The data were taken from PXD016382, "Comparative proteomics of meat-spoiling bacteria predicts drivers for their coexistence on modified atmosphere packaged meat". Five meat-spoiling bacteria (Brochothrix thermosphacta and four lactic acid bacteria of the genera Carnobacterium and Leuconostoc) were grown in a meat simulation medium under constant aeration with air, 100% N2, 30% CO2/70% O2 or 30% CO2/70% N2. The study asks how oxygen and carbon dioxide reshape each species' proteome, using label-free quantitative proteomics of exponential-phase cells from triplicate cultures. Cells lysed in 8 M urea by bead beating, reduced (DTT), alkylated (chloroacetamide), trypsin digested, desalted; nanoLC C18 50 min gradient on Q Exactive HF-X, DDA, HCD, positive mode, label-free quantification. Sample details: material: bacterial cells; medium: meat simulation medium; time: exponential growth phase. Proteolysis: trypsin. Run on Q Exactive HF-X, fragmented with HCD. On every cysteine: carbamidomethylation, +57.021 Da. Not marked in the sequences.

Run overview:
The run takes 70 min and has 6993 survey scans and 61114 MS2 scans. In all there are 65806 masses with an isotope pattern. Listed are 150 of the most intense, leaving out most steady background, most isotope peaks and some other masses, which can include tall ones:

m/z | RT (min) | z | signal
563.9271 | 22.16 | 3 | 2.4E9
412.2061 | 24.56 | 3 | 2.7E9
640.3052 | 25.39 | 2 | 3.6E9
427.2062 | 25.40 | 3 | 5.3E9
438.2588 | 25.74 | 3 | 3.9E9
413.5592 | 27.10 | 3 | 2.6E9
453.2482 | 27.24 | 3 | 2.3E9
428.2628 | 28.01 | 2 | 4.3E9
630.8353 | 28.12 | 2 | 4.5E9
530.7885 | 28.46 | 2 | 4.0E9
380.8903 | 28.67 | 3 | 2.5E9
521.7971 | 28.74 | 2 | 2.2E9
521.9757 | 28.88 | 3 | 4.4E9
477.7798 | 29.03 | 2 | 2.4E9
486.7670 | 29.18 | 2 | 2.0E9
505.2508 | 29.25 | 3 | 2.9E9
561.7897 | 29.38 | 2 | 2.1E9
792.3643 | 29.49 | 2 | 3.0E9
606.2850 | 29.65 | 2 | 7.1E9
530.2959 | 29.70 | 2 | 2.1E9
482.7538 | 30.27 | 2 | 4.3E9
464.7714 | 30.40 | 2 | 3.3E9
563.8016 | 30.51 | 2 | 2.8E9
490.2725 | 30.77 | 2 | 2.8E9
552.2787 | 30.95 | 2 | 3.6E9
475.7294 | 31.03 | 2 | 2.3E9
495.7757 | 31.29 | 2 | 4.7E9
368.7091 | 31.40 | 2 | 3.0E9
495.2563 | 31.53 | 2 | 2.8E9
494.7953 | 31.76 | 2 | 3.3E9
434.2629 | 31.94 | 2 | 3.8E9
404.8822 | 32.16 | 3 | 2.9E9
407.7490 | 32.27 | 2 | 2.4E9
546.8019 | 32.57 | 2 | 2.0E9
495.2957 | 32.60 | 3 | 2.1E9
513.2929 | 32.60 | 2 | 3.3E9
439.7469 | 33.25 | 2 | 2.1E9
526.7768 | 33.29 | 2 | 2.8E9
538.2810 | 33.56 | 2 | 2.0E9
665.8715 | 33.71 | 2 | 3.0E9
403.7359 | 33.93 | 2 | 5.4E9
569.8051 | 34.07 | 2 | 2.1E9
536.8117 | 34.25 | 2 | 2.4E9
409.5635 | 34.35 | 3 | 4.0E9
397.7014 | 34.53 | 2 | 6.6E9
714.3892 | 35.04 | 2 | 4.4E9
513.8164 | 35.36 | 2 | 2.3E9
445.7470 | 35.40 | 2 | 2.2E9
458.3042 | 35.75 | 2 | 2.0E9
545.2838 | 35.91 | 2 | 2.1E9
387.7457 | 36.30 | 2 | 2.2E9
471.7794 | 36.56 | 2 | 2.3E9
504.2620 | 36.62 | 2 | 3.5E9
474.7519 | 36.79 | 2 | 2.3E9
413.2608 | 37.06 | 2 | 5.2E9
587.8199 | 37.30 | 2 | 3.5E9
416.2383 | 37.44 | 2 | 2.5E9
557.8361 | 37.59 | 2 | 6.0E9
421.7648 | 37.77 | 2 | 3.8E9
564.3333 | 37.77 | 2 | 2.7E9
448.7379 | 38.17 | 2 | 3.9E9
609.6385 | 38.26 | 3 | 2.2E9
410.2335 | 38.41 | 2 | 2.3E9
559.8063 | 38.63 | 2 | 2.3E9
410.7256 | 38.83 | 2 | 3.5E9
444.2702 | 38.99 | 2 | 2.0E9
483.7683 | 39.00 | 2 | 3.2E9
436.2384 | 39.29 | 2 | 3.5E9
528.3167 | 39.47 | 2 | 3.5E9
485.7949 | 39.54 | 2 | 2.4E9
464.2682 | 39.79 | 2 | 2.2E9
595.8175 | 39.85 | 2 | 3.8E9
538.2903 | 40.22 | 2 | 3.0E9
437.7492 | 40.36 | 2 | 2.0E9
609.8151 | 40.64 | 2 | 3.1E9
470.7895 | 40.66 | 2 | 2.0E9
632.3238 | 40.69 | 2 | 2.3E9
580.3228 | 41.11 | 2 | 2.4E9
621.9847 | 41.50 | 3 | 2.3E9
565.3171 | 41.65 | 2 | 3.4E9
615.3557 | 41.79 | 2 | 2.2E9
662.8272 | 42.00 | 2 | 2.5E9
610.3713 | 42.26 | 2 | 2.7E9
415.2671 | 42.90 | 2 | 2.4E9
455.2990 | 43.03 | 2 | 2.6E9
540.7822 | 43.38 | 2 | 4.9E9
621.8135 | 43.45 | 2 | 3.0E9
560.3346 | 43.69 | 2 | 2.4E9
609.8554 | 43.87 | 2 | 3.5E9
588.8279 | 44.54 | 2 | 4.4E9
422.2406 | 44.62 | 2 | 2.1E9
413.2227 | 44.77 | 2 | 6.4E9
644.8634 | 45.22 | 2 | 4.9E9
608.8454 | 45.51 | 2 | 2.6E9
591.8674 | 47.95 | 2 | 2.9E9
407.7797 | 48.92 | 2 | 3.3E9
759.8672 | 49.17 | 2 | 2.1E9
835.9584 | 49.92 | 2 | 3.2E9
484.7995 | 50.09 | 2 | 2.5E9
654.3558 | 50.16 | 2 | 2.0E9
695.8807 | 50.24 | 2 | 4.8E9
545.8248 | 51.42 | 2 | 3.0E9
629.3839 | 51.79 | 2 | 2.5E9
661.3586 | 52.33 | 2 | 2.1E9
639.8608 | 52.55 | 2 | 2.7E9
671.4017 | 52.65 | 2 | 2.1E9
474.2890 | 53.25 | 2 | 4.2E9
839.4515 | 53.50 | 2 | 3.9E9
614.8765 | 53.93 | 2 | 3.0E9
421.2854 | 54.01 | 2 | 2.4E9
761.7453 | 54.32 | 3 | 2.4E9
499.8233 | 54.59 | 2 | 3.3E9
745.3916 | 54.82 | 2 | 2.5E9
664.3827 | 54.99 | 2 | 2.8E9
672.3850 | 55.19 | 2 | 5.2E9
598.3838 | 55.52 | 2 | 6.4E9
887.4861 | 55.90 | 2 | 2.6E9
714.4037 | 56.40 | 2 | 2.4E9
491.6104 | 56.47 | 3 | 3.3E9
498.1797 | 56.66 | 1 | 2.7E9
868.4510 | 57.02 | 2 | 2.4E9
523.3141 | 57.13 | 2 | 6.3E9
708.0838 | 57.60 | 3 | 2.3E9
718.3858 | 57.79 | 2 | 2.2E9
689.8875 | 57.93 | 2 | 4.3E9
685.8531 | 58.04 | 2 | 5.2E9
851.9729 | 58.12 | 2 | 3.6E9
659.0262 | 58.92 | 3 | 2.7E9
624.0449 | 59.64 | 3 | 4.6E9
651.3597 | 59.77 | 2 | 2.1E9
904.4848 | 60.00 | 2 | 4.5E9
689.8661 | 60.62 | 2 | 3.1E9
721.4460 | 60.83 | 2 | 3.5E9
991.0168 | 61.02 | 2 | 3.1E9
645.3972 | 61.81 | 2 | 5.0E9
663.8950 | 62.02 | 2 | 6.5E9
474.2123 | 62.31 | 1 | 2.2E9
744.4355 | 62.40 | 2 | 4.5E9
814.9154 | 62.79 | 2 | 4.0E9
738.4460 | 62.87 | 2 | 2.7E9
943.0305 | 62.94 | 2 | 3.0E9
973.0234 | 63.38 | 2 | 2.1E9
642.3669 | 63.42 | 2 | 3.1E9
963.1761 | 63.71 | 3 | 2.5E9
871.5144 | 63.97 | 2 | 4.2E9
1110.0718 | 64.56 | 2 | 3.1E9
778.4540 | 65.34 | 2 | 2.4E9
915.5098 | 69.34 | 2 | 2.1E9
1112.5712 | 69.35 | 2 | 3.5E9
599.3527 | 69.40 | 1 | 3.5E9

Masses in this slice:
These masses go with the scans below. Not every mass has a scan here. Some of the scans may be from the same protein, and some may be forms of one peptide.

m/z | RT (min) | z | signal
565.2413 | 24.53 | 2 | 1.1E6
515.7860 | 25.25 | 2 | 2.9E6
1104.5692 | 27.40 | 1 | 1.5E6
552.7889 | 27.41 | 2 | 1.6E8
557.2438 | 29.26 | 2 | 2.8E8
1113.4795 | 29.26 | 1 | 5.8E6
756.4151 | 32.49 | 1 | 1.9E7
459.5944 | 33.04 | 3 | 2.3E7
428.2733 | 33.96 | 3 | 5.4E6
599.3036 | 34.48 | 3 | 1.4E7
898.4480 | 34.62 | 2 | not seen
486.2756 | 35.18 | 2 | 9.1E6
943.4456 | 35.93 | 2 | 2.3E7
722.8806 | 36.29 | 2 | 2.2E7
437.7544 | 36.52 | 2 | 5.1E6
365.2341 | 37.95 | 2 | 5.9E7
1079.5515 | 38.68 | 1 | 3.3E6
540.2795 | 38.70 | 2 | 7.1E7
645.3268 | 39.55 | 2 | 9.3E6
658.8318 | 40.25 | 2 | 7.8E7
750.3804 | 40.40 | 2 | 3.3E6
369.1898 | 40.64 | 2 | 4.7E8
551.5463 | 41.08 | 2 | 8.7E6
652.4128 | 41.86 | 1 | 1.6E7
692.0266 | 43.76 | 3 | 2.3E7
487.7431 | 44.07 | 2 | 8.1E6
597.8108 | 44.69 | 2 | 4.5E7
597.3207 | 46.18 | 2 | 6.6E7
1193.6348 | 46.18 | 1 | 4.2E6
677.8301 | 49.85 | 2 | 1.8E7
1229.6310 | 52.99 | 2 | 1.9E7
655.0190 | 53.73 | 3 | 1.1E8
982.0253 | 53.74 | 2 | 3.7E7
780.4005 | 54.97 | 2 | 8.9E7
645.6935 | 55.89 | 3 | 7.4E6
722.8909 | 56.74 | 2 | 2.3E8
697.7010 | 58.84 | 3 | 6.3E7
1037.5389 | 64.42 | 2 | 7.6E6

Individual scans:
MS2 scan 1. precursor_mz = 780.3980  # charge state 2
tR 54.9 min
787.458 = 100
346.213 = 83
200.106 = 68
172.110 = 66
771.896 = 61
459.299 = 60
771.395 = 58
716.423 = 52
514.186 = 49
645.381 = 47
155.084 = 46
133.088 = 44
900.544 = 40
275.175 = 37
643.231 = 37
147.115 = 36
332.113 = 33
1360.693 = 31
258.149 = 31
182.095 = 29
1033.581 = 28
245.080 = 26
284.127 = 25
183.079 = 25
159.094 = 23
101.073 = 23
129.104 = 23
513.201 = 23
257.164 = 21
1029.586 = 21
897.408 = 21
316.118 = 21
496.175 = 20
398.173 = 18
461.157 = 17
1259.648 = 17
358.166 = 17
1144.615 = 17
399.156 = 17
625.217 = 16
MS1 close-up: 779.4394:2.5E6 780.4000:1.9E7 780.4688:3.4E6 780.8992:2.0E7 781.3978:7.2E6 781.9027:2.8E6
Top candidate: QATDDEIAAWLAQK
Confidence in the match: near certain
Competing matches: -
From: Lipoprotein (CKN69_07230, A0A7Z8CYJ7)
Interpreted peaks:
a1	101.073
y1-18	129.104
y1	147.115
immonium W	159.094
a2	172.110
b2-18	182.095
b2-17	183.079
b2	200.106
int DE	245.080
y2-18	257.164
y2-17	258.149
y2	275.175
b3-17	284.127
int TDD	332.113
y3	346.213
int DEI	358.166
b4-18	398.173
b4-17	399.156
y4	459.299
int TDDE	461.157
b5-18	513.201
b5-17	514.186
b6-17	643.231
y5	645.381
y6	716.423
p-18^2+	771.395
p-18^2+ 13C	771.896
y7	787.458
b9-18	897.408
y8	900.544
y9	1029.586
y10	1144.615
y11	1259.648
y12	1360.693

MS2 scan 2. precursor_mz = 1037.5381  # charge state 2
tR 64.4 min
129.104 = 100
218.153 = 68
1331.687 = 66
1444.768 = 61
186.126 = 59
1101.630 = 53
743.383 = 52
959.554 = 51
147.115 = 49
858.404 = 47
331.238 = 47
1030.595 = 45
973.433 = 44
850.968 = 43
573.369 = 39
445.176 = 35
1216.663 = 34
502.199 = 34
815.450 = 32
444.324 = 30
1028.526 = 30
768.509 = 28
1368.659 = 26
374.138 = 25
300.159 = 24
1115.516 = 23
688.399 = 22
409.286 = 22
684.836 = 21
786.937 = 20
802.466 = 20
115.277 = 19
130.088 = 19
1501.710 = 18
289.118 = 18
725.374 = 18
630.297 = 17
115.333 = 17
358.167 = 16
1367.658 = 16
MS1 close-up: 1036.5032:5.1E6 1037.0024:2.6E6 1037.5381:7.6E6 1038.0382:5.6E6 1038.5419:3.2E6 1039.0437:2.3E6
Top candidate: [Gln->pyro-Glu]-QFDAGKLDDAAGTIDELLAK
Confidence in the match: near certain
Competing matches: -
From: Lipoprotein (CKN69_07230, A0A7Z8CYJ7)
Interpreted peaks:
y1-18	129.104
y1-17	130.088
y1	147.115
int GK	186.126
y2	218.153
y3	331.238
int IDE	358.167
b3	374.138
y4	444.324
b4	445.176
b5	502.199
y5	573.369
b6	630.297
b14-18^2+	684.836
y6	688.399
b7-18	725.374
b7	743.383
y15^2+	786.937
y16^2+	815.450
y17^2+	850.968
b8	858.404
y9	959.554
b9	973.433
p-18^2+	1028.526
y10	1030.595
y11	1101.630
b11	1115.516
y12	1216.663
y13	1331.687
b14-18	1368.659
y14	1444.768
b15	1501.710

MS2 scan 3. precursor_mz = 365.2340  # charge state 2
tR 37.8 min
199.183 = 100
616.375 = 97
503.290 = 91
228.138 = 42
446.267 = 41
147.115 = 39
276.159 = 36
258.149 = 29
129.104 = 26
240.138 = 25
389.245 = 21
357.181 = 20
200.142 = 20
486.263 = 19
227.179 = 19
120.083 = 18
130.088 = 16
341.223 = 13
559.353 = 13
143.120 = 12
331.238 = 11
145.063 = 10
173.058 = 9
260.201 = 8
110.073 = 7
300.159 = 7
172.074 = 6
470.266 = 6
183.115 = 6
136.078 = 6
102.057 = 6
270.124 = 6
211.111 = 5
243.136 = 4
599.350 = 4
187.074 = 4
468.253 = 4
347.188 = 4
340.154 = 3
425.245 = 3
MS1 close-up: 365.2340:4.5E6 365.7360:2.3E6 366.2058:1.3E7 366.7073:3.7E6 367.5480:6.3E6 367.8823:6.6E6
Top candidate: AVDLALK
Confidence in the match: likely
Competing matches: IIAGDIK, long shot
From: 2-succinyl-5-enolpyruvyl-6-hydroxy-3-cyclohexene-1-carboxylate synthase (menD, A0A1D2LSD9, Brochothrix thermosphacta), if the peptide is right
Interpreted peaks (top candidate):
y1-18	129.104
y1-17	130.088
a2	143.120
y1	147.115
a3	258.149
y2	260.201
y3	331.238
b5	470.266
y5	559.353

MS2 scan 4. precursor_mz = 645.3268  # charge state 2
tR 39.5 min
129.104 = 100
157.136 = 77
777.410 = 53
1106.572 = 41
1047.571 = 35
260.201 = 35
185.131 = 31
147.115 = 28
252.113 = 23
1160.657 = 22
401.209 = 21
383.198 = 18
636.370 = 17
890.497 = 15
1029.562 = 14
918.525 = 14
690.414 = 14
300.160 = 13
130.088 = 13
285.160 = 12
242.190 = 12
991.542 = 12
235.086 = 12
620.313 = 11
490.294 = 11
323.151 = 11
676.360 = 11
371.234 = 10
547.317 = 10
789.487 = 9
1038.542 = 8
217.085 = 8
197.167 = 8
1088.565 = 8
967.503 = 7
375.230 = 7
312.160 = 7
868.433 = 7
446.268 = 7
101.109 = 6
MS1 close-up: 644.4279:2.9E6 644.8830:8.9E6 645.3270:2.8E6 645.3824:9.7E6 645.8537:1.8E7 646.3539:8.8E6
Top candidate: NHAVTFPDNFK
Confidence in the match: near certain
Competing matches: -
From: Nucleoid-associated protein (MX635_04515, A0AAW8R767)
Interpreted peaks:
immonium K	101.109
y1-18	129.104
y1-17	130.088
y1	147.115
b2-17	235.086
b2	252.113
b3	323.151
y5	620.313
y7	868.433
y8	967.503
y9	1038.542
Likely co-fragmented peptide: AIDTITETAVEK [z=2] - b2 185.131, b3 300.160, y3 375.230, b4 401.209, y4 446.268, y5 547.317, y6 676.360, y7 777.410, y8 890.497, y9 991.542, y10 1106.572

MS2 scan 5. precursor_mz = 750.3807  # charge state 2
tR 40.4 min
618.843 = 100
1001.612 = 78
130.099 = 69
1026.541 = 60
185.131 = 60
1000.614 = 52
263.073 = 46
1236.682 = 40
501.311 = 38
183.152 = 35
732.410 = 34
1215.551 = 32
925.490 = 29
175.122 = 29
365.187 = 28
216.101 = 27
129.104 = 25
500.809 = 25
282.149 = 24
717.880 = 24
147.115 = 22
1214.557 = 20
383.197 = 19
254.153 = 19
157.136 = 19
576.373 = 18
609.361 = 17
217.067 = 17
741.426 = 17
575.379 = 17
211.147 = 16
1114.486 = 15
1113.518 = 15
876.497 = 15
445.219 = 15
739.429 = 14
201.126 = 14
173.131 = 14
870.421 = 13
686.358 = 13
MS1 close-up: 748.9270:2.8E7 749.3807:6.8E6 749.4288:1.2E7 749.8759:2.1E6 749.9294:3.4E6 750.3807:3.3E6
Top candidate: M[Oxidation]DPITGEYGPFKK at M+1
Confidence in the match: likely
Competing matches: -
From: Lipoprotein (CKN69_07230, A0A7Z8CYJ7), if the peptide is right
Interpreted peaks:
y1-18	129.104
y1	147.115
b2	263.073
y11^2+	618.843
p-64^2+	717.880
y6	739.429
y8	925.490
y9	1026.541
y11	1236.682

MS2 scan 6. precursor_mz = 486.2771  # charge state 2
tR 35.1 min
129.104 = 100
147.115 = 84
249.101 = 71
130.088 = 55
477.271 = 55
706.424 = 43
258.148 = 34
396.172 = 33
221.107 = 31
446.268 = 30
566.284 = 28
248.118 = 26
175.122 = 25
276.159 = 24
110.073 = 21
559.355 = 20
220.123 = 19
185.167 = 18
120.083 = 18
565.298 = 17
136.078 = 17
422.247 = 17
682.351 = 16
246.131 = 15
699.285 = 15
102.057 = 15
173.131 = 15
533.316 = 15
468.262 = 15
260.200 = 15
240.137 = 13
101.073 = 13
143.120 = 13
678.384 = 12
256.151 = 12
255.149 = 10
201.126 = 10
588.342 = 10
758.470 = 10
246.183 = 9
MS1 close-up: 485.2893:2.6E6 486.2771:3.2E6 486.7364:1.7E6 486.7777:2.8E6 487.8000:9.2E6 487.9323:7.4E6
Top candidate: QHFLGIEK
Confidence in the match: near certain
Competing matches: -
From: Nucleoid-associated protein (MX635_04515, A0AAW8R767)
Interpreted peaks:
a1	101.073
immonium E	102.057
immonium H	110.073
immonium F	120.083
y1-18	129.104
y1-17	130.088
y1	147.115
b2-18	248.118
b2-17	249.101
y2-18	258.148
y2	276.159
b3-17	396.172
y7^2+	422.247
y4	446.268
p-18^2+	477.271
y5	559.355
b5-18	565.298
b5-17	566.284
b6-18	678.384
y6	706.424

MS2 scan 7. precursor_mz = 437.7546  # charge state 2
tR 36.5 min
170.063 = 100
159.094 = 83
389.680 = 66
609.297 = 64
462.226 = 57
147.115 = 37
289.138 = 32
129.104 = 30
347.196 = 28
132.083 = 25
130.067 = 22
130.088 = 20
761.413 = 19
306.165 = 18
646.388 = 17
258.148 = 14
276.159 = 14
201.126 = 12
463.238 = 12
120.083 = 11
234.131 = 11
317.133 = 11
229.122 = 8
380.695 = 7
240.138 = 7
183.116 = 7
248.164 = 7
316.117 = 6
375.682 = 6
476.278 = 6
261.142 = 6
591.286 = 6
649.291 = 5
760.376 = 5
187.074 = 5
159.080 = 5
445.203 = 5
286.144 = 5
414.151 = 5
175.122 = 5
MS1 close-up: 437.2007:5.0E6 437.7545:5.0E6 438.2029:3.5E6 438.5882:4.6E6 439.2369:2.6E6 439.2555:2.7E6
Top candidate: LDGIEVTK
Confidence in the match: very likely
Competing matches: IDGIEVTK, long shot
From: DNA-binding response regulator (CKN69_04485, A0A7Z8CZP6)
Interpreted peaks (top candidate):
y1-18	129.104
y1-17	130.088
y1	147.115
a2	201.126
b2	229.122
y2	248.164
a3	258.148
b3	286.144
y4	476.278
y6	646.388
y7	761.413

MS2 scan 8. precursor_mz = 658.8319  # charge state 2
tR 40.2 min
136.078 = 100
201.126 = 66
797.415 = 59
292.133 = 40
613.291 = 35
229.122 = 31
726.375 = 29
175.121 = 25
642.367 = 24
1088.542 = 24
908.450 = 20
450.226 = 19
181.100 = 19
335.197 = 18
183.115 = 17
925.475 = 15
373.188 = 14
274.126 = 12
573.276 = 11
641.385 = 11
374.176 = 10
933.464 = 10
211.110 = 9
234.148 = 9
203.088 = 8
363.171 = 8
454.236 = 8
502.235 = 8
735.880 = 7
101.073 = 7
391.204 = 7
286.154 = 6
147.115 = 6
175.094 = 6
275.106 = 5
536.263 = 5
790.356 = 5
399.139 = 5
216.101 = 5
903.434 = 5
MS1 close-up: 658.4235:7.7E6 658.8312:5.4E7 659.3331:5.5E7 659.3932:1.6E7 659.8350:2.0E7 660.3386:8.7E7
Top candidate: EVYQALYDTSK
Confidence in the match: near certain
Competing matches: -
From: Lipoprotein (CKN69_07230, A0A7Z8CYJ7)
Interpreted peaks:
immonium Q	101.073
immonium Y	136.078
y1	147.115
a2	201.126
b2-18	211.110
b2	229.122
y2	234.148
int YQ	292.133
y3	335.197
int YQA	363.171
b3-18	374.176
int VYQ	391.204
y4	450.226
y8-18^2+	454.236
b4-18	502.235
y9-17^2+	536.263
b5-18	573.276
y5	613.291
y6	726.375
y7	797.415
y8-17	908.450
y8	925.475
y9	1088.542

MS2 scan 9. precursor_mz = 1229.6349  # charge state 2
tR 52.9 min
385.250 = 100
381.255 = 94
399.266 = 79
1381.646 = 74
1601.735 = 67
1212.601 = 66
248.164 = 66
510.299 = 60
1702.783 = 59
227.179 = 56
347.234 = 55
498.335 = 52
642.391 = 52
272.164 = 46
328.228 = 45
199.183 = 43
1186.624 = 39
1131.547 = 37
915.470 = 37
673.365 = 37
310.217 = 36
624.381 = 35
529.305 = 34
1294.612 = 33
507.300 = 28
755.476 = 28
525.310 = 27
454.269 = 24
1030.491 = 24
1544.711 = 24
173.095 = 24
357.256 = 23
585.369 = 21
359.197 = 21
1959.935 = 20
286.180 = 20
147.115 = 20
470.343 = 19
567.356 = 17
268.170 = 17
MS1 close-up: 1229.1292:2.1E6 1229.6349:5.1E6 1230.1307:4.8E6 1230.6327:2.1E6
Top candidate: IITAVSGLTGYSYTDNQYYVTK at M+1
Confidence in the match: near certain
Competing matches: -
From: Lipoprotein (CKN69_07230, A0A7Z8CYJ7)
Interpreted peaks:
y1	147.115
int TA	173.095
a2	199.183
b2	227.179
y2	248.164
int ITA-18	268.170
int TAV	272.164
int ITA	286.180
b3-18	310.217
b3	328.228
y3	347.234
int TAVS	359.197
b4-18	381.255
int ITAV	385.250
b4	399.266
a5	470.343
b5	498.335
y4	510.299
b6-18	567.356
b6	585.369
b7-18	624.381
b7	642.391
y5	673.365
b8	755.476
y7	915.470
y8	1030.491
y9	1131.547
y10	1294.612
y11	1381.646
y12	1544.711
y13	1601.735
y14	1702.783
y17	1959.935

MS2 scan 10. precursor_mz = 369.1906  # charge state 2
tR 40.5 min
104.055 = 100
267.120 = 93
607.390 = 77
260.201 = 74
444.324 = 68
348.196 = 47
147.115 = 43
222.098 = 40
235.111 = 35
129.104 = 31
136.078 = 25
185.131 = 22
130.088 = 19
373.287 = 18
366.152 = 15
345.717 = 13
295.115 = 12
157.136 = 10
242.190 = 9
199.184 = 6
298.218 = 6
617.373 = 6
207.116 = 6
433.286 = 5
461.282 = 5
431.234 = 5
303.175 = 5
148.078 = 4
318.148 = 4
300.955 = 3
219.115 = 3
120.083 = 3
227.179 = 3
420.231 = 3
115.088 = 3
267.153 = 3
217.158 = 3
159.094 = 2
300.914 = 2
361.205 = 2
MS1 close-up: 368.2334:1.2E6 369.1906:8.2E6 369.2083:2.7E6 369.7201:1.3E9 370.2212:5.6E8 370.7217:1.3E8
Top candidate: unknown

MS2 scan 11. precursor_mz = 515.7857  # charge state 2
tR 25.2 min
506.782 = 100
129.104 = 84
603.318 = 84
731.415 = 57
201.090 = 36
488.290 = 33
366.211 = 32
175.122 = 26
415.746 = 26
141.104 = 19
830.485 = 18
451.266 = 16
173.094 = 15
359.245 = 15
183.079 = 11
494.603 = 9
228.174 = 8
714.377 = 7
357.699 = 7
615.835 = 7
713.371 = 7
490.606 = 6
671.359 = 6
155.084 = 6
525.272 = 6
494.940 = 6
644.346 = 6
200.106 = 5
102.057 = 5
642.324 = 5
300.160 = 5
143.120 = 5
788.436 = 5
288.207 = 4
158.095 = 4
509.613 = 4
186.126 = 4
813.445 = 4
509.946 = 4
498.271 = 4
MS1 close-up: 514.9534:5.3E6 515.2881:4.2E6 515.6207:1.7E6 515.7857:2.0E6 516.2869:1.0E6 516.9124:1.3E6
Top candidate: EAVRADIEK
Confidence in the match: long shot
Competing matches: -
From: Uncharacterized protein (CNY62_02400, A0A1D2KDU3, Brochothrix thermosphacta), if the peptide is right
Interpreted peaks:
a1	102.057
y1-18	129.104
a2	173.094
b2-18	183.079
b2	201.090
b3	300.160
y6-17^2+	357.699
y6^2+	366.211
y7^2+	415.746
y8^2+	451.266
p-18^2+	506.782
b6	642.324
y6	731.415
y7	830.485

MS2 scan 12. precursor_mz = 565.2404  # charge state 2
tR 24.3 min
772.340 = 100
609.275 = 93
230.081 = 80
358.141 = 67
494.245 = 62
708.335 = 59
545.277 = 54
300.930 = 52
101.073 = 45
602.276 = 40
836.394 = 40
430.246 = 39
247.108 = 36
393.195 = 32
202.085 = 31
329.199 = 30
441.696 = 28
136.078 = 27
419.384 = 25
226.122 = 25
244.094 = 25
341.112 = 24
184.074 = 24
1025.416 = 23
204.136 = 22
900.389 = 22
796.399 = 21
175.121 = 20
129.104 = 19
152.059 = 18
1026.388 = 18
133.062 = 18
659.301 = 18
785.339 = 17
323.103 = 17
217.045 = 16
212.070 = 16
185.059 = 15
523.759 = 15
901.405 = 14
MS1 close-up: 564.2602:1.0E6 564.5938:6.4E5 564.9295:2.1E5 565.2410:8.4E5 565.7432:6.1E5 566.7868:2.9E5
Top candidate: NDQYDTAM[Oxidation]R
Confidence in the match: near certain
Competing matches: -
From: Lipoprotein (CKN69_07230, A0A7Z8CYJ7)
Interpreted peaks:
immonium Q	101.073
immonium Y	136.078
y1	175.121
a2	202.085
b2-18	212.070
b2	230.081
int DQ	244.094
y3-64	329.199
b3-17	341.112
b3	358.141
y3	393.195
y4-64	430.246
y7-18^2+	441.696
y4	494.245
y5-64	545.277
y5	609.275
y6	772.340

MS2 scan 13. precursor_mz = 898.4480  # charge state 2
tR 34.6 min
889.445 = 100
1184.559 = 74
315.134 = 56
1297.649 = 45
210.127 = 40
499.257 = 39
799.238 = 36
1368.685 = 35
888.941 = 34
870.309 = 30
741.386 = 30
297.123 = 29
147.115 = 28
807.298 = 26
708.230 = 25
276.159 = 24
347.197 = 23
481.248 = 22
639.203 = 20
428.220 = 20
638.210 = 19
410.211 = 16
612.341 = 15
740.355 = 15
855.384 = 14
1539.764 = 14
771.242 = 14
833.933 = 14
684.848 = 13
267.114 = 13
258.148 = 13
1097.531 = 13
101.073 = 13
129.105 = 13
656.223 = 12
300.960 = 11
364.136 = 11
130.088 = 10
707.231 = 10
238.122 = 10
Top candidate: EGQLAISNKDYTEAEK
Confidence in the match: near certain
Competing matches: -
From: Lipoprotein (CKN69_07230, A0A7Z8CYJ7)
Interpreted peaks:
immonium Q	101.073
y1-18	129.105
y1-17	130.088
y1	147.115
y2-18	258.148
y2	276.159
b3-18	297.123
b3	315.134
y3	347.197
b4-18	410.211
b4	428.220
b5-18	481.248
b5	499.257
b6	612.341
y12^2+	684.848
y6	740.355
y13^2+	741.386
y15^2+	833.933
y7	855.384
p-18^2+	889.445
y9	1097.531
y10	1184.559
y11	1297.649
y12	1368.685

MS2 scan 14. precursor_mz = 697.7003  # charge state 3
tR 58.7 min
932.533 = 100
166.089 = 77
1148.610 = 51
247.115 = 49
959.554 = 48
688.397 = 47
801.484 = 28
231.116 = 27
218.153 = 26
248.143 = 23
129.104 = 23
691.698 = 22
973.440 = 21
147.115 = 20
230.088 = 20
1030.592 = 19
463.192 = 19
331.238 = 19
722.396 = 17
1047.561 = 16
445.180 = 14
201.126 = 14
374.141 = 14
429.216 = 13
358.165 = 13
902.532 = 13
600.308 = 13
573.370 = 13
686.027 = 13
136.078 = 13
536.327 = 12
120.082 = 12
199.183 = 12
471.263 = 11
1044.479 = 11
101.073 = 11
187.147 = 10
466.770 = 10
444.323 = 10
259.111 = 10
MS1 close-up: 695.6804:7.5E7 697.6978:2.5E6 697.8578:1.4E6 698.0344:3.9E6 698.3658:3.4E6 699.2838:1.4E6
Against scan 2, this peptide measures about 17.02 Da heavier. Recurring here: scan 2's y1, y2, y3, y4, y5, y6, y9 and y10.
Top candidate: QFDAGKLDDAAGTIDELLAK
Confidence in the match: near certain
Competing matches: -
From: Lipoprotein (CKN69_07230, A0A7Z8CYJ7)
Interpreted peaks:
a1	101.073
immonium F	120.082
y1-18	129.104
y1	147.115
y2-17	201.126
y2	218.153
a2	248.143
b2-17	259.111
y3	331.238
int IDE	358.165
b3-17	374.141
b8-18^2+	429.216
y4	444.323
b4-17	445.180
y5	573.370
y6	688.397
p-18^3+	691.698
y7	801.484
y8	902.532
y9	959.554
b9-17	973.440
y10	1030.592
b10-17	1044.479
Likely co-fragmented peptide: VM[Oxidation]TDPIADFLTR [z=2] - b2 247.115, b4 463.192, y4 536.327, y6 722.396, y8 932.533, y9 1047.561, y10 1148.610

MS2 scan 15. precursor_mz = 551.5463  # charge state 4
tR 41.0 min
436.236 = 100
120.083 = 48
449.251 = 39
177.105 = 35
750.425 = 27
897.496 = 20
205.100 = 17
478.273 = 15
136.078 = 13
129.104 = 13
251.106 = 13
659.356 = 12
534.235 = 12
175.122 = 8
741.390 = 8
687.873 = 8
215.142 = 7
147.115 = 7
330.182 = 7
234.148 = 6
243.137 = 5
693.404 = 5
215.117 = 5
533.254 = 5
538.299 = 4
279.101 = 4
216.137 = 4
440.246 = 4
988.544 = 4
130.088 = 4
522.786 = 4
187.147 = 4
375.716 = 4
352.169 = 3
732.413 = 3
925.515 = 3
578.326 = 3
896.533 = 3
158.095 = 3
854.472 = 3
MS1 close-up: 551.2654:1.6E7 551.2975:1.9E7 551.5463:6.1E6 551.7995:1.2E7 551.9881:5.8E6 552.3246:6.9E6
Top candidate: IEATTNKEVYQALYDTSKK at M+1
Confidence in the match: very likely
Competing matches: -
From: Lipoprotein (CKN69_07230, A0A7Z8CYJ7)
Interpreted peaks:
y1-18	129.104
y1-17	130.088
immonium Y	136.078
y1	147.115
a2	215.142
b2	243.137
y5	578.326
y6	741.390
y7	854.472
y8	925.515

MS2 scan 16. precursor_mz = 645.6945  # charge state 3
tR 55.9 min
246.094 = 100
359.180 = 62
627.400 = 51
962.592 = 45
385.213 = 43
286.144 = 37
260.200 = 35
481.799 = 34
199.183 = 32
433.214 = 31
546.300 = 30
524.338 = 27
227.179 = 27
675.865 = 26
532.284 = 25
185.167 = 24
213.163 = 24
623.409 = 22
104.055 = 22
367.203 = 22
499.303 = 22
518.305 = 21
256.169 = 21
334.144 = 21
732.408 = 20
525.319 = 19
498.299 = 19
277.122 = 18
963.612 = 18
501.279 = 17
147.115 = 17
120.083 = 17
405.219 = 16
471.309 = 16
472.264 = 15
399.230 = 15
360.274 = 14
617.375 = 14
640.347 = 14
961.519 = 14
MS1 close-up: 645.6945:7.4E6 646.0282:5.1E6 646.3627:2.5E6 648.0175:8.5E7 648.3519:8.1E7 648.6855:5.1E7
Top candidate: MNILIADDSPEIVHIVR
Confidence in the match: near certain
Competing matches: -
From: DNA-binding response regulator (CKN69_04485, A0A7Z8CZP6)
Interpreted peaks:
immonium M	104.055
b2	246.094
b3	359.180
b4	472.264
y8^2+	481.799
y4	524.338
y9^2+	525.319
y5	623.409
y11^2+	640.347
y12^2+	675.865
y13^2+	732.408
y8	962.592

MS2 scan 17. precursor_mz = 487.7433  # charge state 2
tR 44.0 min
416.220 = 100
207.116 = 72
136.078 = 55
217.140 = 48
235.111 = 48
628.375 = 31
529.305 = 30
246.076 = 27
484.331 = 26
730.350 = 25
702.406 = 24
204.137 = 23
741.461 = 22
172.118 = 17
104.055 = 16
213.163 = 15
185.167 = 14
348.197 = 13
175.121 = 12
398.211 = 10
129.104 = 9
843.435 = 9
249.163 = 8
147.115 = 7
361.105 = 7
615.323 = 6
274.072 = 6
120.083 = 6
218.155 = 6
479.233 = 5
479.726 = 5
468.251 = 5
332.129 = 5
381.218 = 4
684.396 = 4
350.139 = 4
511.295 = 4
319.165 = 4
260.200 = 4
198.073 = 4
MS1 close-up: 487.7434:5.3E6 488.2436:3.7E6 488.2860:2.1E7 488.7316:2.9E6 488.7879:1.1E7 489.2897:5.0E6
Top candidate: MIDFSYAK
Confidence in the match: near certain
Competing matches: -
From: Nucleoid-associated protein (MX635_04515, A0AAW8R767)
Interpreted peaks:
immonium M	104.055
immonium F	120.083
y1-18	129.104
immonium Y	136.078
y1	147.115
a2	217.140
y2	218.155
int DFS-18	332.129
int DFS	350.139
y3	381.218
y4	468.251
p-17^2+	479.233
y5	615.323
y6	730.350
y7	843.435
Likely co-fragmented peptide: AYIVIPDGK [z=2] - y2 204.137, b2 235.111, y3 319.165, b3 348.197, y4 416.220, y5 529.305, y6 628.375, y7 741.461

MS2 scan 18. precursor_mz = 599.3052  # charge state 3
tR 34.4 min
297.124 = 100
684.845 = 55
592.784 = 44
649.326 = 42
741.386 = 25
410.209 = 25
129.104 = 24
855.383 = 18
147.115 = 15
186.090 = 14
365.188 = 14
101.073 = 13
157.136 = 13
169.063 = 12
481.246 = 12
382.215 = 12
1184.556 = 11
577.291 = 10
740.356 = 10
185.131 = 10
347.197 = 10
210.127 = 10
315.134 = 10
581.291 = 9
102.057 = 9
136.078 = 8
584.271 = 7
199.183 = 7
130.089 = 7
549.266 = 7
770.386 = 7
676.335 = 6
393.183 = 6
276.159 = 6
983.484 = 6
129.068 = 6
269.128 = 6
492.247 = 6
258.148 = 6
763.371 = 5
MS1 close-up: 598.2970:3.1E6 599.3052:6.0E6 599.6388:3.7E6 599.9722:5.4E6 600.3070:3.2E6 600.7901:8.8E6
The same neutral mass as scan 13, at another charge and at about the same time. Recurring here: that scan's y1, y2, y3, y6, y7, y10, y12^2+ and y13^2+.
Top candidate: EGQLAISNKDYTEAEK
Confidence in the match: near certain
Competing matches: -
From: Lipoprotein (CKN69_07230, A0A7Z8CYJ7)
Interpreted peaks:
immonium Q	101.073
a1	102.057
y1-18	129.104
y1-17	130.089
immonium Y	136.078
y1	147.115
int LA-28	157.136
b2-18	169.063
int LA	185.131
int GQ	186.090
y2-18	258.148
y2	276.159
b3-18	297.124
b3	315.134
y3	347.197
b4-18	410.209
b5-18	481.246
y8^2+	492.247
y9^2+	549.266
y5	577.291
y10-17^2+	584.271
y10^2+	592.784
y11^2+	649.326
y12-17^2+	676.335
y12^2+	684.845
y6	740.356
y13^2+	741.386
y7	855.383
y8	983.484
y10	1184.556

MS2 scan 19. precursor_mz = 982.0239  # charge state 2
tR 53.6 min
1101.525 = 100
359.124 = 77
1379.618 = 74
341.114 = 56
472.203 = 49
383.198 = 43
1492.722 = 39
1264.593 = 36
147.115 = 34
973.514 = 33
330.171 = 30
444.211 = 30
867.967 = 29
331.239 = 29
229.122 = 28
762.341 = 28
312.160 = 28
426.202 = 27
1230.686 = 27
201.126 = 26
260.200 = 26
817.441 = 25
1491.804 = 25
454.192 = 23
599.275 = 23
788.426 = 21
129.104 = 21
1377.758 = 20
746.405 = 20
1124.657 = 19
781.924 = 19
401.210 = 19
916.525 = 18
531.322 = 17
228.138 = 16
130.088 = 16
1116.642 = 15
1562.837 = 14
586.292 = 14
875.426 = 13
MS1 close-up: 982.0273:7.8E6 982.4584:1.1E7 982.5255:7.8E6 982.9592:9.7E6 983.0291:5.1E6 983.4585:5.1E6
Top candidate: DLTAANFNSLKQEAEALK
Confidence in the match: near certain
Competing matches: -
From: Lipoprotein (CKN69_07230, A0A7Z8CYJ7)
Interpreted peaks:
y1-18	129.104
y1-17	130.088
y1	147.115
a2	201.126
b2	229.122
y2	260.200
b3-18	312.160
b3	330.171
y3	331.239
b4-18	383.198
b4	401.210
y5	531.322
b6	586.292
y13^2+	746.405
y14^2+	781.924
y7	788.426
y15^2+	817.441
y16^2+	867.967
y8	916.525
p-17^2+	973.514
y10	1116.642
y11	1230.686
y12	1377.758
y13	1491.804
y14	1562.837

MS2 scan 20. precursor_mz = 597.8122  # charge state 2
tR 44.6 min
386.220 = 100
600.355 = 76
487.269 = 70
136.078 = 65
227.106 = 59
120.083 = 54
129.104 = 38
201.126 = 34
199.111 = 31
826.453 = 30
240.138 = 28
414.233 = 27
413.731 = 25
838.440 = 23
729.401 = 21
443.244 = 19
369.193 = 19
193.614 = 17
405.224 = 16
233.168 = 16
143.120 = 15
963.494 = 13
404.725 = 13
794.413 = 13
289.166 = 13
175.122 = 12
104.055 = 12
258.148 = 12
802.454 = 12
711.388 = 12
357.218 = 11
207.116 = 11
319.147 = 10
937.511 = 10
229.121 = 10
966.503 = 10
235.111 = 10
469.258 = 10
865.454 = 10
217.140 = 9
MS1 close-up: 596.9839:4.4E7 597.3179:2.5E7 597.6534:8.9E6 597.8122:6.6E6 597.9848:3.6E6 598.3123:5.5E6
Top candidate: DLTAAN[Deamidated]FNSLK
Confidence in the match: long shot
Competing matches: DLTAANFN[Deamidated]SLK, long shot
From: Lipoprotein (CKN69_07230, A0A7Z8CYJ7), if the peptide is right
Interpreted peaks (top candidate):
immonium F	120.083
a2	201.126
b2	229.121
y7	794.413
y8	865.454
y9	966.503

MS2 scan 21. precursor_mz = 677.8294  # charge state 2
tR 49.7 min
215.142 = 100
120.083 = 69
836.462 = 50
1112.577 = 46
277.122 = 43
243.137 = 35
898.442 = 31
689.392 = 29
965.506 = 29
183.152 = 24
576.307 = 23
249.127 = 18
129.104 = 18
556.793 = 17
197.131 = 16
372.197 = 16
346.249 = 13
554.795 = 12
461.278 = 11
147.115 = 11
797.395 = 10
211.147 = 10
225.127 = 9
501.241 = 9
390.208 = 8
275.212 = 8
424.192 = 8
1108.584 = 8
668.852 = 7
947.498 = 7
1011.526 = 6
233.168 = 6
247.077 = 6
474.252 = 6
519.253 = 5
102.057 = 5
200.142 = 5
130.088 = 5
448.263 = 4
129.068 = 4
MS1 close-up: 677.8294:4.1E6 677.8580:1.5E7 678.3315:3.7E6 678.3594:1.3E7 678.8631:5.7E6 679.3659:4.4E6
Top candidate: MDPITGEYGPFK
Confidence in the match: near certain
Competing matches: -
From: Lipoprotein (CKN69_07230, A0A7Z8CYJ7)
Interpreted peaks:
immonium E	102.057
immonium F	120.083
y1-18	129.104
y1-17	130.088
y1	147.115
b2	247.077
y4	448.263
y10^2+	554.795
y7	797.395
y8	898.442
y9	1011.526
y10	1108.584
Likely co-fragmented peptide: EIFEFIDDAKK [z=2] - b2 243.137, y2 275.212, y3 346.249, b3 390.208, y4 461.278, b4 519.253, y5 576.307, y6 689.392, y7 836.462, y8 965.506, y9 1112.577

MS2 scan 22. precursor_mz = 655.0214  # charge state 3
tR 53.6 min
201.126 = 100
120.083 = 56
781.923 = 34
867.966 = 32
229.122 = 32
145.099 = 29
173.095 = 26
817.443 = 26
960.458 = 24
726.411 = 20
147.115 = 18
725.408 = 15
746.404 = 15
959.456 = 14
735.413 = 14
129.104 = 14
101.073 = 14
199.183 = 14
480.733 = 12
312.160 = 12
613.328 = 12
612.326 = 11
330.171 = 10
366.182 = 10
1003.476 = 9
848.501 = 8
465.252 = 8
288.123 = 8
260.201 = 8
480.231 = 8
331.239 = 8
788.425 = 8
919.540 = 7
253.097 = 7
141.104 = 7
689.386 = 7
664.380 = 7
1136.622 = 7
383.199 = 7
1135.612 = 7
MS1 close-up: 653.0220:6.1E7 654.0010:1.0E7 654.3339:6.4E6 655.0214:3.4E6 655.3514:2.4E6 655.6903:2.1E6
Same neutral mass as scan 19, in a different charge state and at about the same time. The peaks in common include scan 19's y1, y2, y3, y7, y13^2+, y14^2+, y15^2+ and y16^2+.
Top candidate: DLTAANFNSLKQEAEALK
Confidence in the match: near certain
Competing matches: -
From: Lipoprotein (CKN69_07230, A0A7Z8CYJ7)
Interpreted peaks:
immonium Q	101.073
immonium F	120.083
y1-18	129.104
y1	147.115
a2	201.126
b2	229.122
y2	260.201
b3-18	312.160
b3	330.171
y3	331.239
b4-18	383.199
y12^2+	689.386
y13^2+	746.404
y14^2+	781.923
y7	788.425
y15^2+	817.443
y16^2+	867.966
Likely co-fragmented peptide: TASEALAFAEAVK [z=2] - b2 173.095, y6 664.380, y7 735.413, y8 848.501, y9 919.540, y11 1135.612

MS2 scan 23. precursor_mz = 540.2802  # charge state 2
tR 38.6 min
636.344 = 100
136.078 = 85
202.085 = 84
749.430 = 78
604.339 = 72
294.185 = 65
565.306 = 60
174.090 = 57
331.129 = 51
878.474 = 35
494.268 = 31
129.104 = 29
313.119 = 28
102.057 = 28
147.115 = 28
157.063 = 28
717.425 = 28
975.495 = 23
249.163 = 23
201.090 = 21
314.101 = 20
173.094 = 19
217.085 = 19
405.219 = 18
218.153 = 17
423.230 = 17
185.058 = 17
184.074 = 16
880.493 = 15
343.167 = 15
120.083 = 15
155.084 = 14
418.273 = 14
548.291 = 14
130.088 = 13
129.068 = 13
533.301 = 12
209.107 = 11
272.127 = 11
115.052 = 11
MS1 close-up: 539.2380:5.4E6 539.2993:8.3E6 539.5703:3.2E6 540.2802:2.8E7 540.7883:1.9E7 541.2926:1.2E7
Top candidate: NSELAAAEFK
Confidence in the match: near certain
Competing matches: -
From: Lipoprotein (CKN69_07230, A0A7Z8CYJ7)
Interpreted peaks:
immonium E	102.057
immonium F	120.083
y1-18	129.104
y1-17	130.088
y1	147.115
a2	174.090
b2-18	184.074
b2-17	185.058
b2	202.085
int SE	217.085
int AAE	272.127
y2	294.185
b3-18	313.119
b3-17	314.101
b3	331.129
int AAAE	343.167
y3-18	405.219
y3	423.230
y4	494.268
y5	565.306
y6	636.344
y7	749.430
y8	878.474
Likely co-fragmented peptide: EAYIADSIAK [z=2] - b2 201.090, y2 218.153, y4 418.273, y5 533.301, y6 604.339, y7 717.425, y8 880.493

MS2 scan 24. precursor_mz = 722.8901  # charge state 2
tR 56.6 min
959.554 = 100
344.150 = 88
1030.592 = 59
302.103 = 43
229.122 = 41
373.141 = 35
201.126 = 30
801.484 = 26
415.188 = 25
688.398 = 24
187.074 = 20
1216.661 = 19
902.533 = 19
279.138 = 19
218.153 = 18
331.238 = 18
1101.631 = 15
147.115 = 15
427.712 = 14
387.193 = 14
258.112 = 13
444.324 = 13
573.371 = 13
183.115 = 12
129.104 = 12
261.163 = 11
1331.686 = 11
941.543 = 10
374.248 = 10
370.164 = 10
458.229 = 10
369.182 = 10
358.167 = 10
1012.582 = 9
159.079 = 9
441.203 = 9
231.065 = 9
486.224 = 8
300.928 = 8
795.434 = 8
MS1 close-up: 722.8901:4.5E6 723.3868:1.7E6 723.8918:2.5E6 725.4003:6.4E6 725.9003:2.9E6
Against scan 14, this peptide measures about 646.31 Da lighter. Recurring here: scan 14's y3, y4, y5, y6, y7, y8, y9 and y10.
Top candidate: LDDAAGTIDELLAK
Confidence in the match: near certain
Competing matches: -
From: Lipoprotein (CKN69_07230, A0A7Z8CYJ7)
Interpreted peaks:
y1-18	129.104
y1	147.115
int GT	159.079
int DA	187.074
a2	201.126
y2	218.153
b2	229.122
int DD	231.065
int DAA	258.112
int DDA	302.103
y3	331.238
b3	344.150
int IDE	358.167
int DDAA	373.141
a4	387.193
b4	415.188
y4	444.324
a5	458.229
b5	486.224
y5	573.371
y6	688.398
y7	801.484
y8	902.533
y9-18	941.543
y9	959.554
y10-18	1012.582
y10	1030.592
y11	1101.631
y12	1216.661
y13	1331.686

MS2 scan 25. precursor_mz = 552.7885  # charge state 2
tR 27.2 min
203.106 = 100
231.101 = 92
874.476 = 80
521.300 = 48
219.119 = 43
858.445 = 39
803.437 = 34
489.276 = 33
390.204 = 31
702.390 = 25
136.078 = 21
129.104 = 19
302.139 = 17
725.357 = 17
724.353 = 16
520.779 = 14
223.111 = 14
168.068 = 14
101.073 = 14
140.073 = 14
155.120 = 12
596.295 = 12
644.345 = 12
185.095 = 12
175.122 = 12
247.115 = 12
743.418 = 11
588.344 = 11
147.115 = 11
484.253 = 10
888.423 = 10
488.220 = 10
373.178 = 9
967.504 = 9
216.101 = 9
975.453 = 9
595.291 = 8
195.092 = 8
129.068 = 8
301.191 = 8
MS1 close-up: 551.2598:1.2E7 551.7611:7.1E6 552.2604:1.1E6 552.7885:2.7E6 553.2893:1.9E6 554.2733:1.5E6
Top candidate: TEATNVVNEK
Confidence in the match: near certain
Competing matches: -
From: Lipoprotein (CKN69_07230, A0A7Z8CYJ7)
Interpreted peaks:
y1-18	129.104
y1	147.115
a2	203.106
int TN	216.101
b2	231.101
b3	302.139
y3-17	373.178
y3	390.204
y4	489.276
y5	588.344
y6	702.390
y7	803.437
y8	874.476
Likely co-fragmented peptide: M[Oxidation]VDVNTQGPK [z=2] - b2 247.115, y3 301.191, y6 644.345, y7 743.418, y8 858.445

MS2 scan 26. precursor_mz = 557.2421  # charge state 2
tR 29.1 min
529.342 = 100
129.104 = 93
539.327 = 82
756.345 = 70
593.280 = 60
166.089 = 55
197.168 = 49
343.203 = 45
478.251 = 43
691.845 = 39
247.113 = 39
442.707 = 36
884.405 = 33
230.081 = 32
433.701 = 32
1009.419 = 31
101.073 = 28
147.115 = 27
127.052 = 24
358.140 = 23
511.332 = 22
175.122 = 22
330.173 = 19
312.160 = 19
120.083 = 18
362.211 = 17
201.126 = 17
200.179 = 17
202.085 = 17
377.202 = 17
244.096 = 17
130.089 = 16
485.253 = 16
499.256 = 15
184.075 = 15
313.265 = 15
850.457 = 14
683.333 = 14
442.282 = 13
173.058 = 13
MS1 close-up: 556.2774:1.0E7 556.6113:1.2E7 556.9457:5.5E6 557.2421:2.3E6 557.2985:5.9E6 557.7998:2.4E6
Compared with scan 12, this peptide measures about 16.00 Da lighter. Shared peaks include that scan's b2, b3 and y1. Shifted by that mass: scan 12's y3 to 377.202, y4 to 478.251, y5 to 593.280, y6 to 756.345.
Top candidate: NDQYDTAMR
Confidence in the match: near certain
Competing matches: -
From: Lipoprotein (CKN69_07230, A0A7Z8CYJ7)
Interpreted peaks:
immonium Q	101.073
y1	175.122
a2	202.085
b2	230.081
b3	358.140
y3	377.202
y7-18^2+	433.701
y7^2+	442.707
y4	478.251
y5	593.280
y6	756.345
y7	884.405

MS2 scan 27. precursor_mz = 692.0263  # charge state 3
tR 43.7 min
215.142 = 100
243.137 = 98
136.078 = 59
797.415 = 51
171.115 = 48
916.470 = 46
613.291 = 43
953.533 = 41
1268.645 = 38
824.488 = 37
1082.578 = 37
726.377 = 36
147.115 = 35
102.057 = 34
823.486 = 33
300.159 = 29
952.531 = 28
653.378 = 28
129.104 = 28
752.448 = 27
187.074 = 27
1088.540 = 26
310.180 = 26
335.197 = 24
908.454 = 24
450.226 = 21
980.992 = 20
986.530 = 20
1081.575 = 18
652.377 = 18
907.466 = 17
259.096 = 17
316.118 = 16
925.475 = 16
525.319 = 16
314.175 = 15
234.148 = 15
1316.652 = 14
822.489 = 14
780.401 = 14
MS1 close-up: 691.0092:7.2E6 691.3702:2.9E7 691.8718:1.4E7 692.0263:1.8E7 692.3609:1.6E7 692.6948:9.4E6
Relative to scan 8, the neutral mass is about 757.41 Da heavier. Recurring here: that scan's y2, y3, y4, y5, y6, y7, y8 and y9. Shifted by that mass: that scan's b2 to 986.530 (b9 here).
Top candidate: IEATTNKEVYQALYDTSK
Confidence in the match: near certain
Competing matches: -
From: Lipoprotein (CKN69_07230, A0A7Z8CYJ7)
Interpreted peaks:
immonium E	102.057
y1-18	129.104
immonium Y	136.078
y1	147.115
a2	215.142
y2	234.148
b2	243.137
b3	314.175
y3	335.197
y4	450.226
y5	613.291
y6	726.377
y7	797.415
y8-18	907.466
y8-17	908.454
y16^2+	916.470
y8	925.475
y17^2+	980.992
b9	986.530
y9	1088.540
y11	1316.652

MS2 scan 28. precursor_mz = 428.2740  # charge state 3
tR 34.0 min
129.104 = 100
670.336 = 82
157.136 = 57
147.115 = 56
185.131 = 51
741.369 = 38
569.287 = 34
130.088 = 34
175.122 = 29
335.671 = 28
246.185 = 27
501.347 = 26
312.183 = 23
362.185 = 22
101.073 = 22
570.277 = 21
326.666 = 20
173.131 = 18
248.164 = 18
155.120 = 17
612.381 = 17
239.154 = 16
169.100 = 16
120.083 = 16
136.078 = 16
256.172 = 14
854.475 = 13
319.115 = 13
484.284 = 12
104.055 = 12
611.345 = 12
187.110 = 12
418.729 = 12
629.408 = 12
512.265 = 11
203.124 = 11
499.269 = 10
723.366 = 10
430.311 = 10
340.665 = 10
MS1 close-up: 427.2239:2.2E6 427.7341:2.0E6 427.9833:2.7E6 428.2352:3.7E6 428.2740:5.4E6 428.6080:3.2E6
Top candidate: VKINQAQAALVK
Confidence in the match: very likely
Competing matches: -
From: Lipoprotein (CKN69_07230, A0A7Z8CYJ7)
Interpreted peaks:
immonium Q	101.073
y1-18	129.104
y1-17	130.088
y1	147.115
y2	246.185
y4	430.311
y5	501.347
y6-17	612.381
y6	629.408

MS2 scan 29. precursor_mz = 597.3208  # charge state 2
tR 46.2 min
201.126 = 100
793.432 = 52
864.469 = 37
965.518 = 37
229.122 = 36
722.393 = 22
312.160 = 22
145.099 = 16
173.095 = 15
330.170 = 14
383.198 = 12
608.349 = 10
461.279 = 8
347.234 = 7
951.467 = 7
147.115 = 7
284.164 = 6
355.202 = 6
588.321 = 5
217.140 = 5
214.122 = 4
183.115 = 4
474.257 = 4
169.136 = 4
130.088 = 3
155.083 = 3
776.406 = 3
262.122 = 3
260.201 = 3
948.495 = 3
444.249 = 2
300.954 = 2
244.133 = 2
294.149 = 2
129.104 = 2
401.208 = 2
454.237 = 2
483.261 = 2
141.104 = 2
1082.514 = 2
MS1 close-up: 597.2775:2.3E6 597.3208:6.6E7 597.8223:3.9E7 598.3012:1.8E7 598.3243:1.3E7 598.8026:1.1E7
Compared with scan 19, the neutral mass is about 769.41 Da lighter. Recurring here: that scan's b2, b3, b4, y1 and y2. Shifted by that mass: that scan's y10 to 347.234 (y3 here), y11 to 461.279 (y4 here), y12 to 608.349 (y5 here), y13 to 722.393 (y6 here), y14 to 793.432 (y7 here).
Top candidate: DLTAANFNSLK
Confidence in the match: near certain
Competing matches: -
From: Lipoprotein (CKN69_07230, A0A7Z8CYJ7)
Interpreted peaks:
y1-18	129.104
y1-17	130.088
int TA-28	145.099
y1	147.115
int TA-18	155.083
int TA	173.095
a2	201.126
b2	229.122
int TAA	244.133
y2	260.201
int NF	262.122
b3-18	312.160
b3	330.170
y3	347.234
b4-18	383.198
b4	401.208
y4-17	444.249
b5-18	454.237
y4	461.279
y9-18^2+	474.257
y9^2+	483.261
y5	608.349
y6	722.393
y7-17	776.406
y7	793.432
y8	864.469
y9-17	948.495
y9	965.518

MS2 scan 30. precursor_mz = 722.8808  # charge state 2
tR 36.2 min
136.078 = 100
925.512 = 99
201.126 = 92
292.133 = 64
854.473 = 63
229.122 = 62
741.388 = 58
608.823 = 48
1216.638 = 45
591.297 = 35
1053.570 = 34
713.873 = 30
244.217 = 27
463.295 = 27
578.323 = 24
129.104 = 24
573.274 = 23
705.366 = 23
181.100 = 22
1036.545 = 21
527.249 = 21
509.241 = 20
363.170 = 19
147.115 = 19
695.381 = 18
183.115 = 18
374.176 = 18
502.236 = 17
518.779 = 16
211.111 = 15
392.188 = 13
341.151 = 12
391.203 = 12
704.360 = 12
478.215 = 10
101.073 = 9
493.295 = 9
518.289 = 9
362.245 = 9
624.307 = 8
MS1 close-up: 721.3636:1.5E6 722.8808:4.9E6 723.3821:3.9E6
Against scan 8, the neutral mass is about 128.10 Da heavier. Shared peaks include that scan's b2 and y1. Moved by the same mass: that scan's y2 to 362.245 (y3 here), y3 to 463.295 (y4 here), y4 to 578.323 (y5 here), y5 to 741.388 (y6 here), y6 to 854.473 (y7 here).
Top candidate: EVYQALYDTSKK
Confidence in the match: near certain
Competing matches: -
From: Lipoprotein (CKN69_07230, A0A7Z8CYJ7)
Interpreted peaks:
immonium Q	101.073
y1-18	129.104
immonium Y	136.078
y1	147.115
a2	201.126
b2-18	211.111
b2	229.122
int YQ	292.133
y3	362.245
int YQA	363.170
b3-18	374.176
int VYQ	391.203
b3	392.188
y4	463.295
b4-18	502.236
y9-18^2+	518.289
y9-17^2+	518.779
b5-18	573.274
y5	578.323
y10^2+	608.823
p-18^2+	713.873
y6	741.388
y7	854.473
y8	925.512
y9-17	1036.545
y9	1053.570
y10	1216.638

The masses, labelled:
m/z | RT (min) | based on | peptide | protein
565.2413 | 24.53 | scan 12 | NDQYDTAM[Oxidation]R | Lipoprotein (A0A7Z8CYJ7)
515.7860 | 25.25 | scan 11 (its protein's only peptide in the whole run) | EAVRADIEK (only a guess) | Uncharacterized protein (A0A1D2KDU3), if the peptide is right (rests on one peptide)
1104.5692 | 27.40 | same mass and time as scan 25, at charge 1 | TEATNVVNEK | Lipoprotein (A0A7Z8CYJ7)
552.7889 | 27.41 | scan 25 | TEATNVVNEK | Lipoprotein (A0A7Z8CYJ7)
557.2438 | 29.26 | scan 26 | NDQYDTAMR | Lipoprotein (A0A7Z8CYJ7)
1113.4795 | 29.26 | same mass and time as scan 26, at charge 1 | NDQYDTAMR | Lipoprotein (A0A7Z8CYJ7)
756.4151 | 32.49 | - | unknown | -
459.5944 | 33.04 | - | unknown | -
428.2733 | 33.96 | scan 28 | VKINQAQAALVK | Lipoprotein (A0A7Z8CYJ7)
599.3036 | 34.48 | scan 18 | EGQLAISNKDYTEAEK | Lipoprotein (A0A7Z8CYJ7)
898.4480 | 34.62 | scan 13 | EGQLAISNKDYTEAEK | Lipoprotein (A0A7Z8CYJ7)
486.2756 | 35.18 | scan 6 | QHFLGIEK | Nucleoid-associated protein (A0AAW8R767)
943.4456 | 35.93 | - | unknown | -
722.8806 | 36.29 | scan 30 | EVYQALYDTSKK | Lipoprotein (A0A7Z8CYJ7)
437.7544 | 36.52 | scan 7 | LDGIEVTK | DNA-binding response regulator (A0A7Z8CZP6)
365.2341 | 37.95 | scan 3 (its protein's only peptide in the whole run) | AVDLALK (uncertain) | menD, if the peptide is right (rests on one peptide)
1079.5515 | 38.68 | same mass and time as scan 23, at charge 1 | NSELAAAEFK | Lipoprotein (A0A7Z8CYJ7)
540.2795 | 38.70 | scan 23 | NSELAAAEFK | Lipoprotein (A0A7Z8CYJ7)
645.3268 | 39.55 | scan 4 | NHAVTFPDNFK | Nucleoid-associated protein (A0AAW8R767)
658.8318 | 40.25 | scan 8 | EVYQALYDTSK | Lipoprotein (A0A7Z8CYJ7)
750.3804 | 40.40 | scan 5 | M[Oxidation]DPITGEYGPFKK at M+1 (uncertain) | Lipoprotein (A0A7Z8CYJ7), if the peptide is right
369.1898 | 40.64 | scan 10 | unknown | -
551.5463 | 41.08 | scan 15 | IEATTNKEVYQALYDTSKK at M+1 | Lipoprotein (A0A7Z8CYJ7)
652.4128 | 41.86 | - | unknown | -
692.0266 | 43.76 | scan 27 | IEATTNKEVYQALYDTSK | Lipoprotein (A0A7Z8CYJ7)
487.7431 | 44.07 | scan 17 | MIDFSYAK | Nucleoid-associated protein (A0AAW8R767)
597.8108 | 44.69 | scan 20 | DLTAAN[Deamidated]FNSLK (only a guess) | Lipoprotein (A0A7Z8CYJ7), if the peptide is right
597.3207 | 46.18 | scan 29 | DLTAANFNSLK | Lipoprotein (A0A7Z8CYJ7)
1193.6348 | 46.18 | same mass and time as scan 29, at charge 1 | DLTAANFNSLK | Lipoprotein (A0A7Z8CYJ7)
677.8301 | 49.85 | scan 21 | MDPITGEYGPFK | Lipoprotein (A0A7Z8CYJ7)
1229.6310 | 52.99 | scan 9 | IITAVSGLTGYSYTDNQYYVTK at M+1 | Lipoprotein (A0A7Z8CYJ7)
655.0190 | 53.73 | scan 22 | DLTAANFNSLKQEAEALK | Lipoprotein (A0A7Z8CYJ7)
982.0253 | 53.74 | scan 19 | DLTAANFNSLKQEAEALK | Lipoprotein (A0A7Z8CYJ7)
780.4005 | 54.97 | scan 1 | QATDDEIAAWLAQK | Lipoprotein (A0A7Z8CYJ7)
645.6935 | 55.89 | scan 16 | MNILIADDSPEIVHIVR | DNA-binding response regulator (A0A7Z8CZP6)
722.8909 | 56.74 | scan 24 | LDDAAGTIDELLAK | Lipoprotein (A0A7Z8CYJ7)
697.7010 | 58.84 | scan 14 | QFDAGKLDDAAGTIDELLAK | Lipoprotein (A0A7Z8CYJ7)
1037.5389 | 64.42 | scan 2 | [Gln->pyro-Glu]-QFDAGKLDDAAGTIDELLAK | Lipoprotein (A0A7Z8CYJ7)

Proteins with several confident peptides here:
- Scans 1, 2, 8, 9, 12, 13, 14, 15, 18, 19, 21, 22, 23, 24, 25, 26, 27, 28, 29 and 30: 16 peptides of Lipoprotein (CKN69_07230, A0A7Z8CYJ7). These scans cover residues 36-60, 102-111, 128-196, 215-224, 233-246, 285-306 and 346-357 of its 363 residues. Scans 5 and 20 may belong here too.
- Scans 4, 6 and 17: 3 peptides of Nucleoid-associated protein (MX635_04515, A0AAW8R767). These scans cover residues 1-8, 195-202 and 276-286 of its 341 residues.
- Scans 7 and 16: 2 peptides of DNA-binding response regulator (CKN69_04485, A0A7Z8CZP6). These scans cover residues 1-17 and 57-64 of its 214 residues.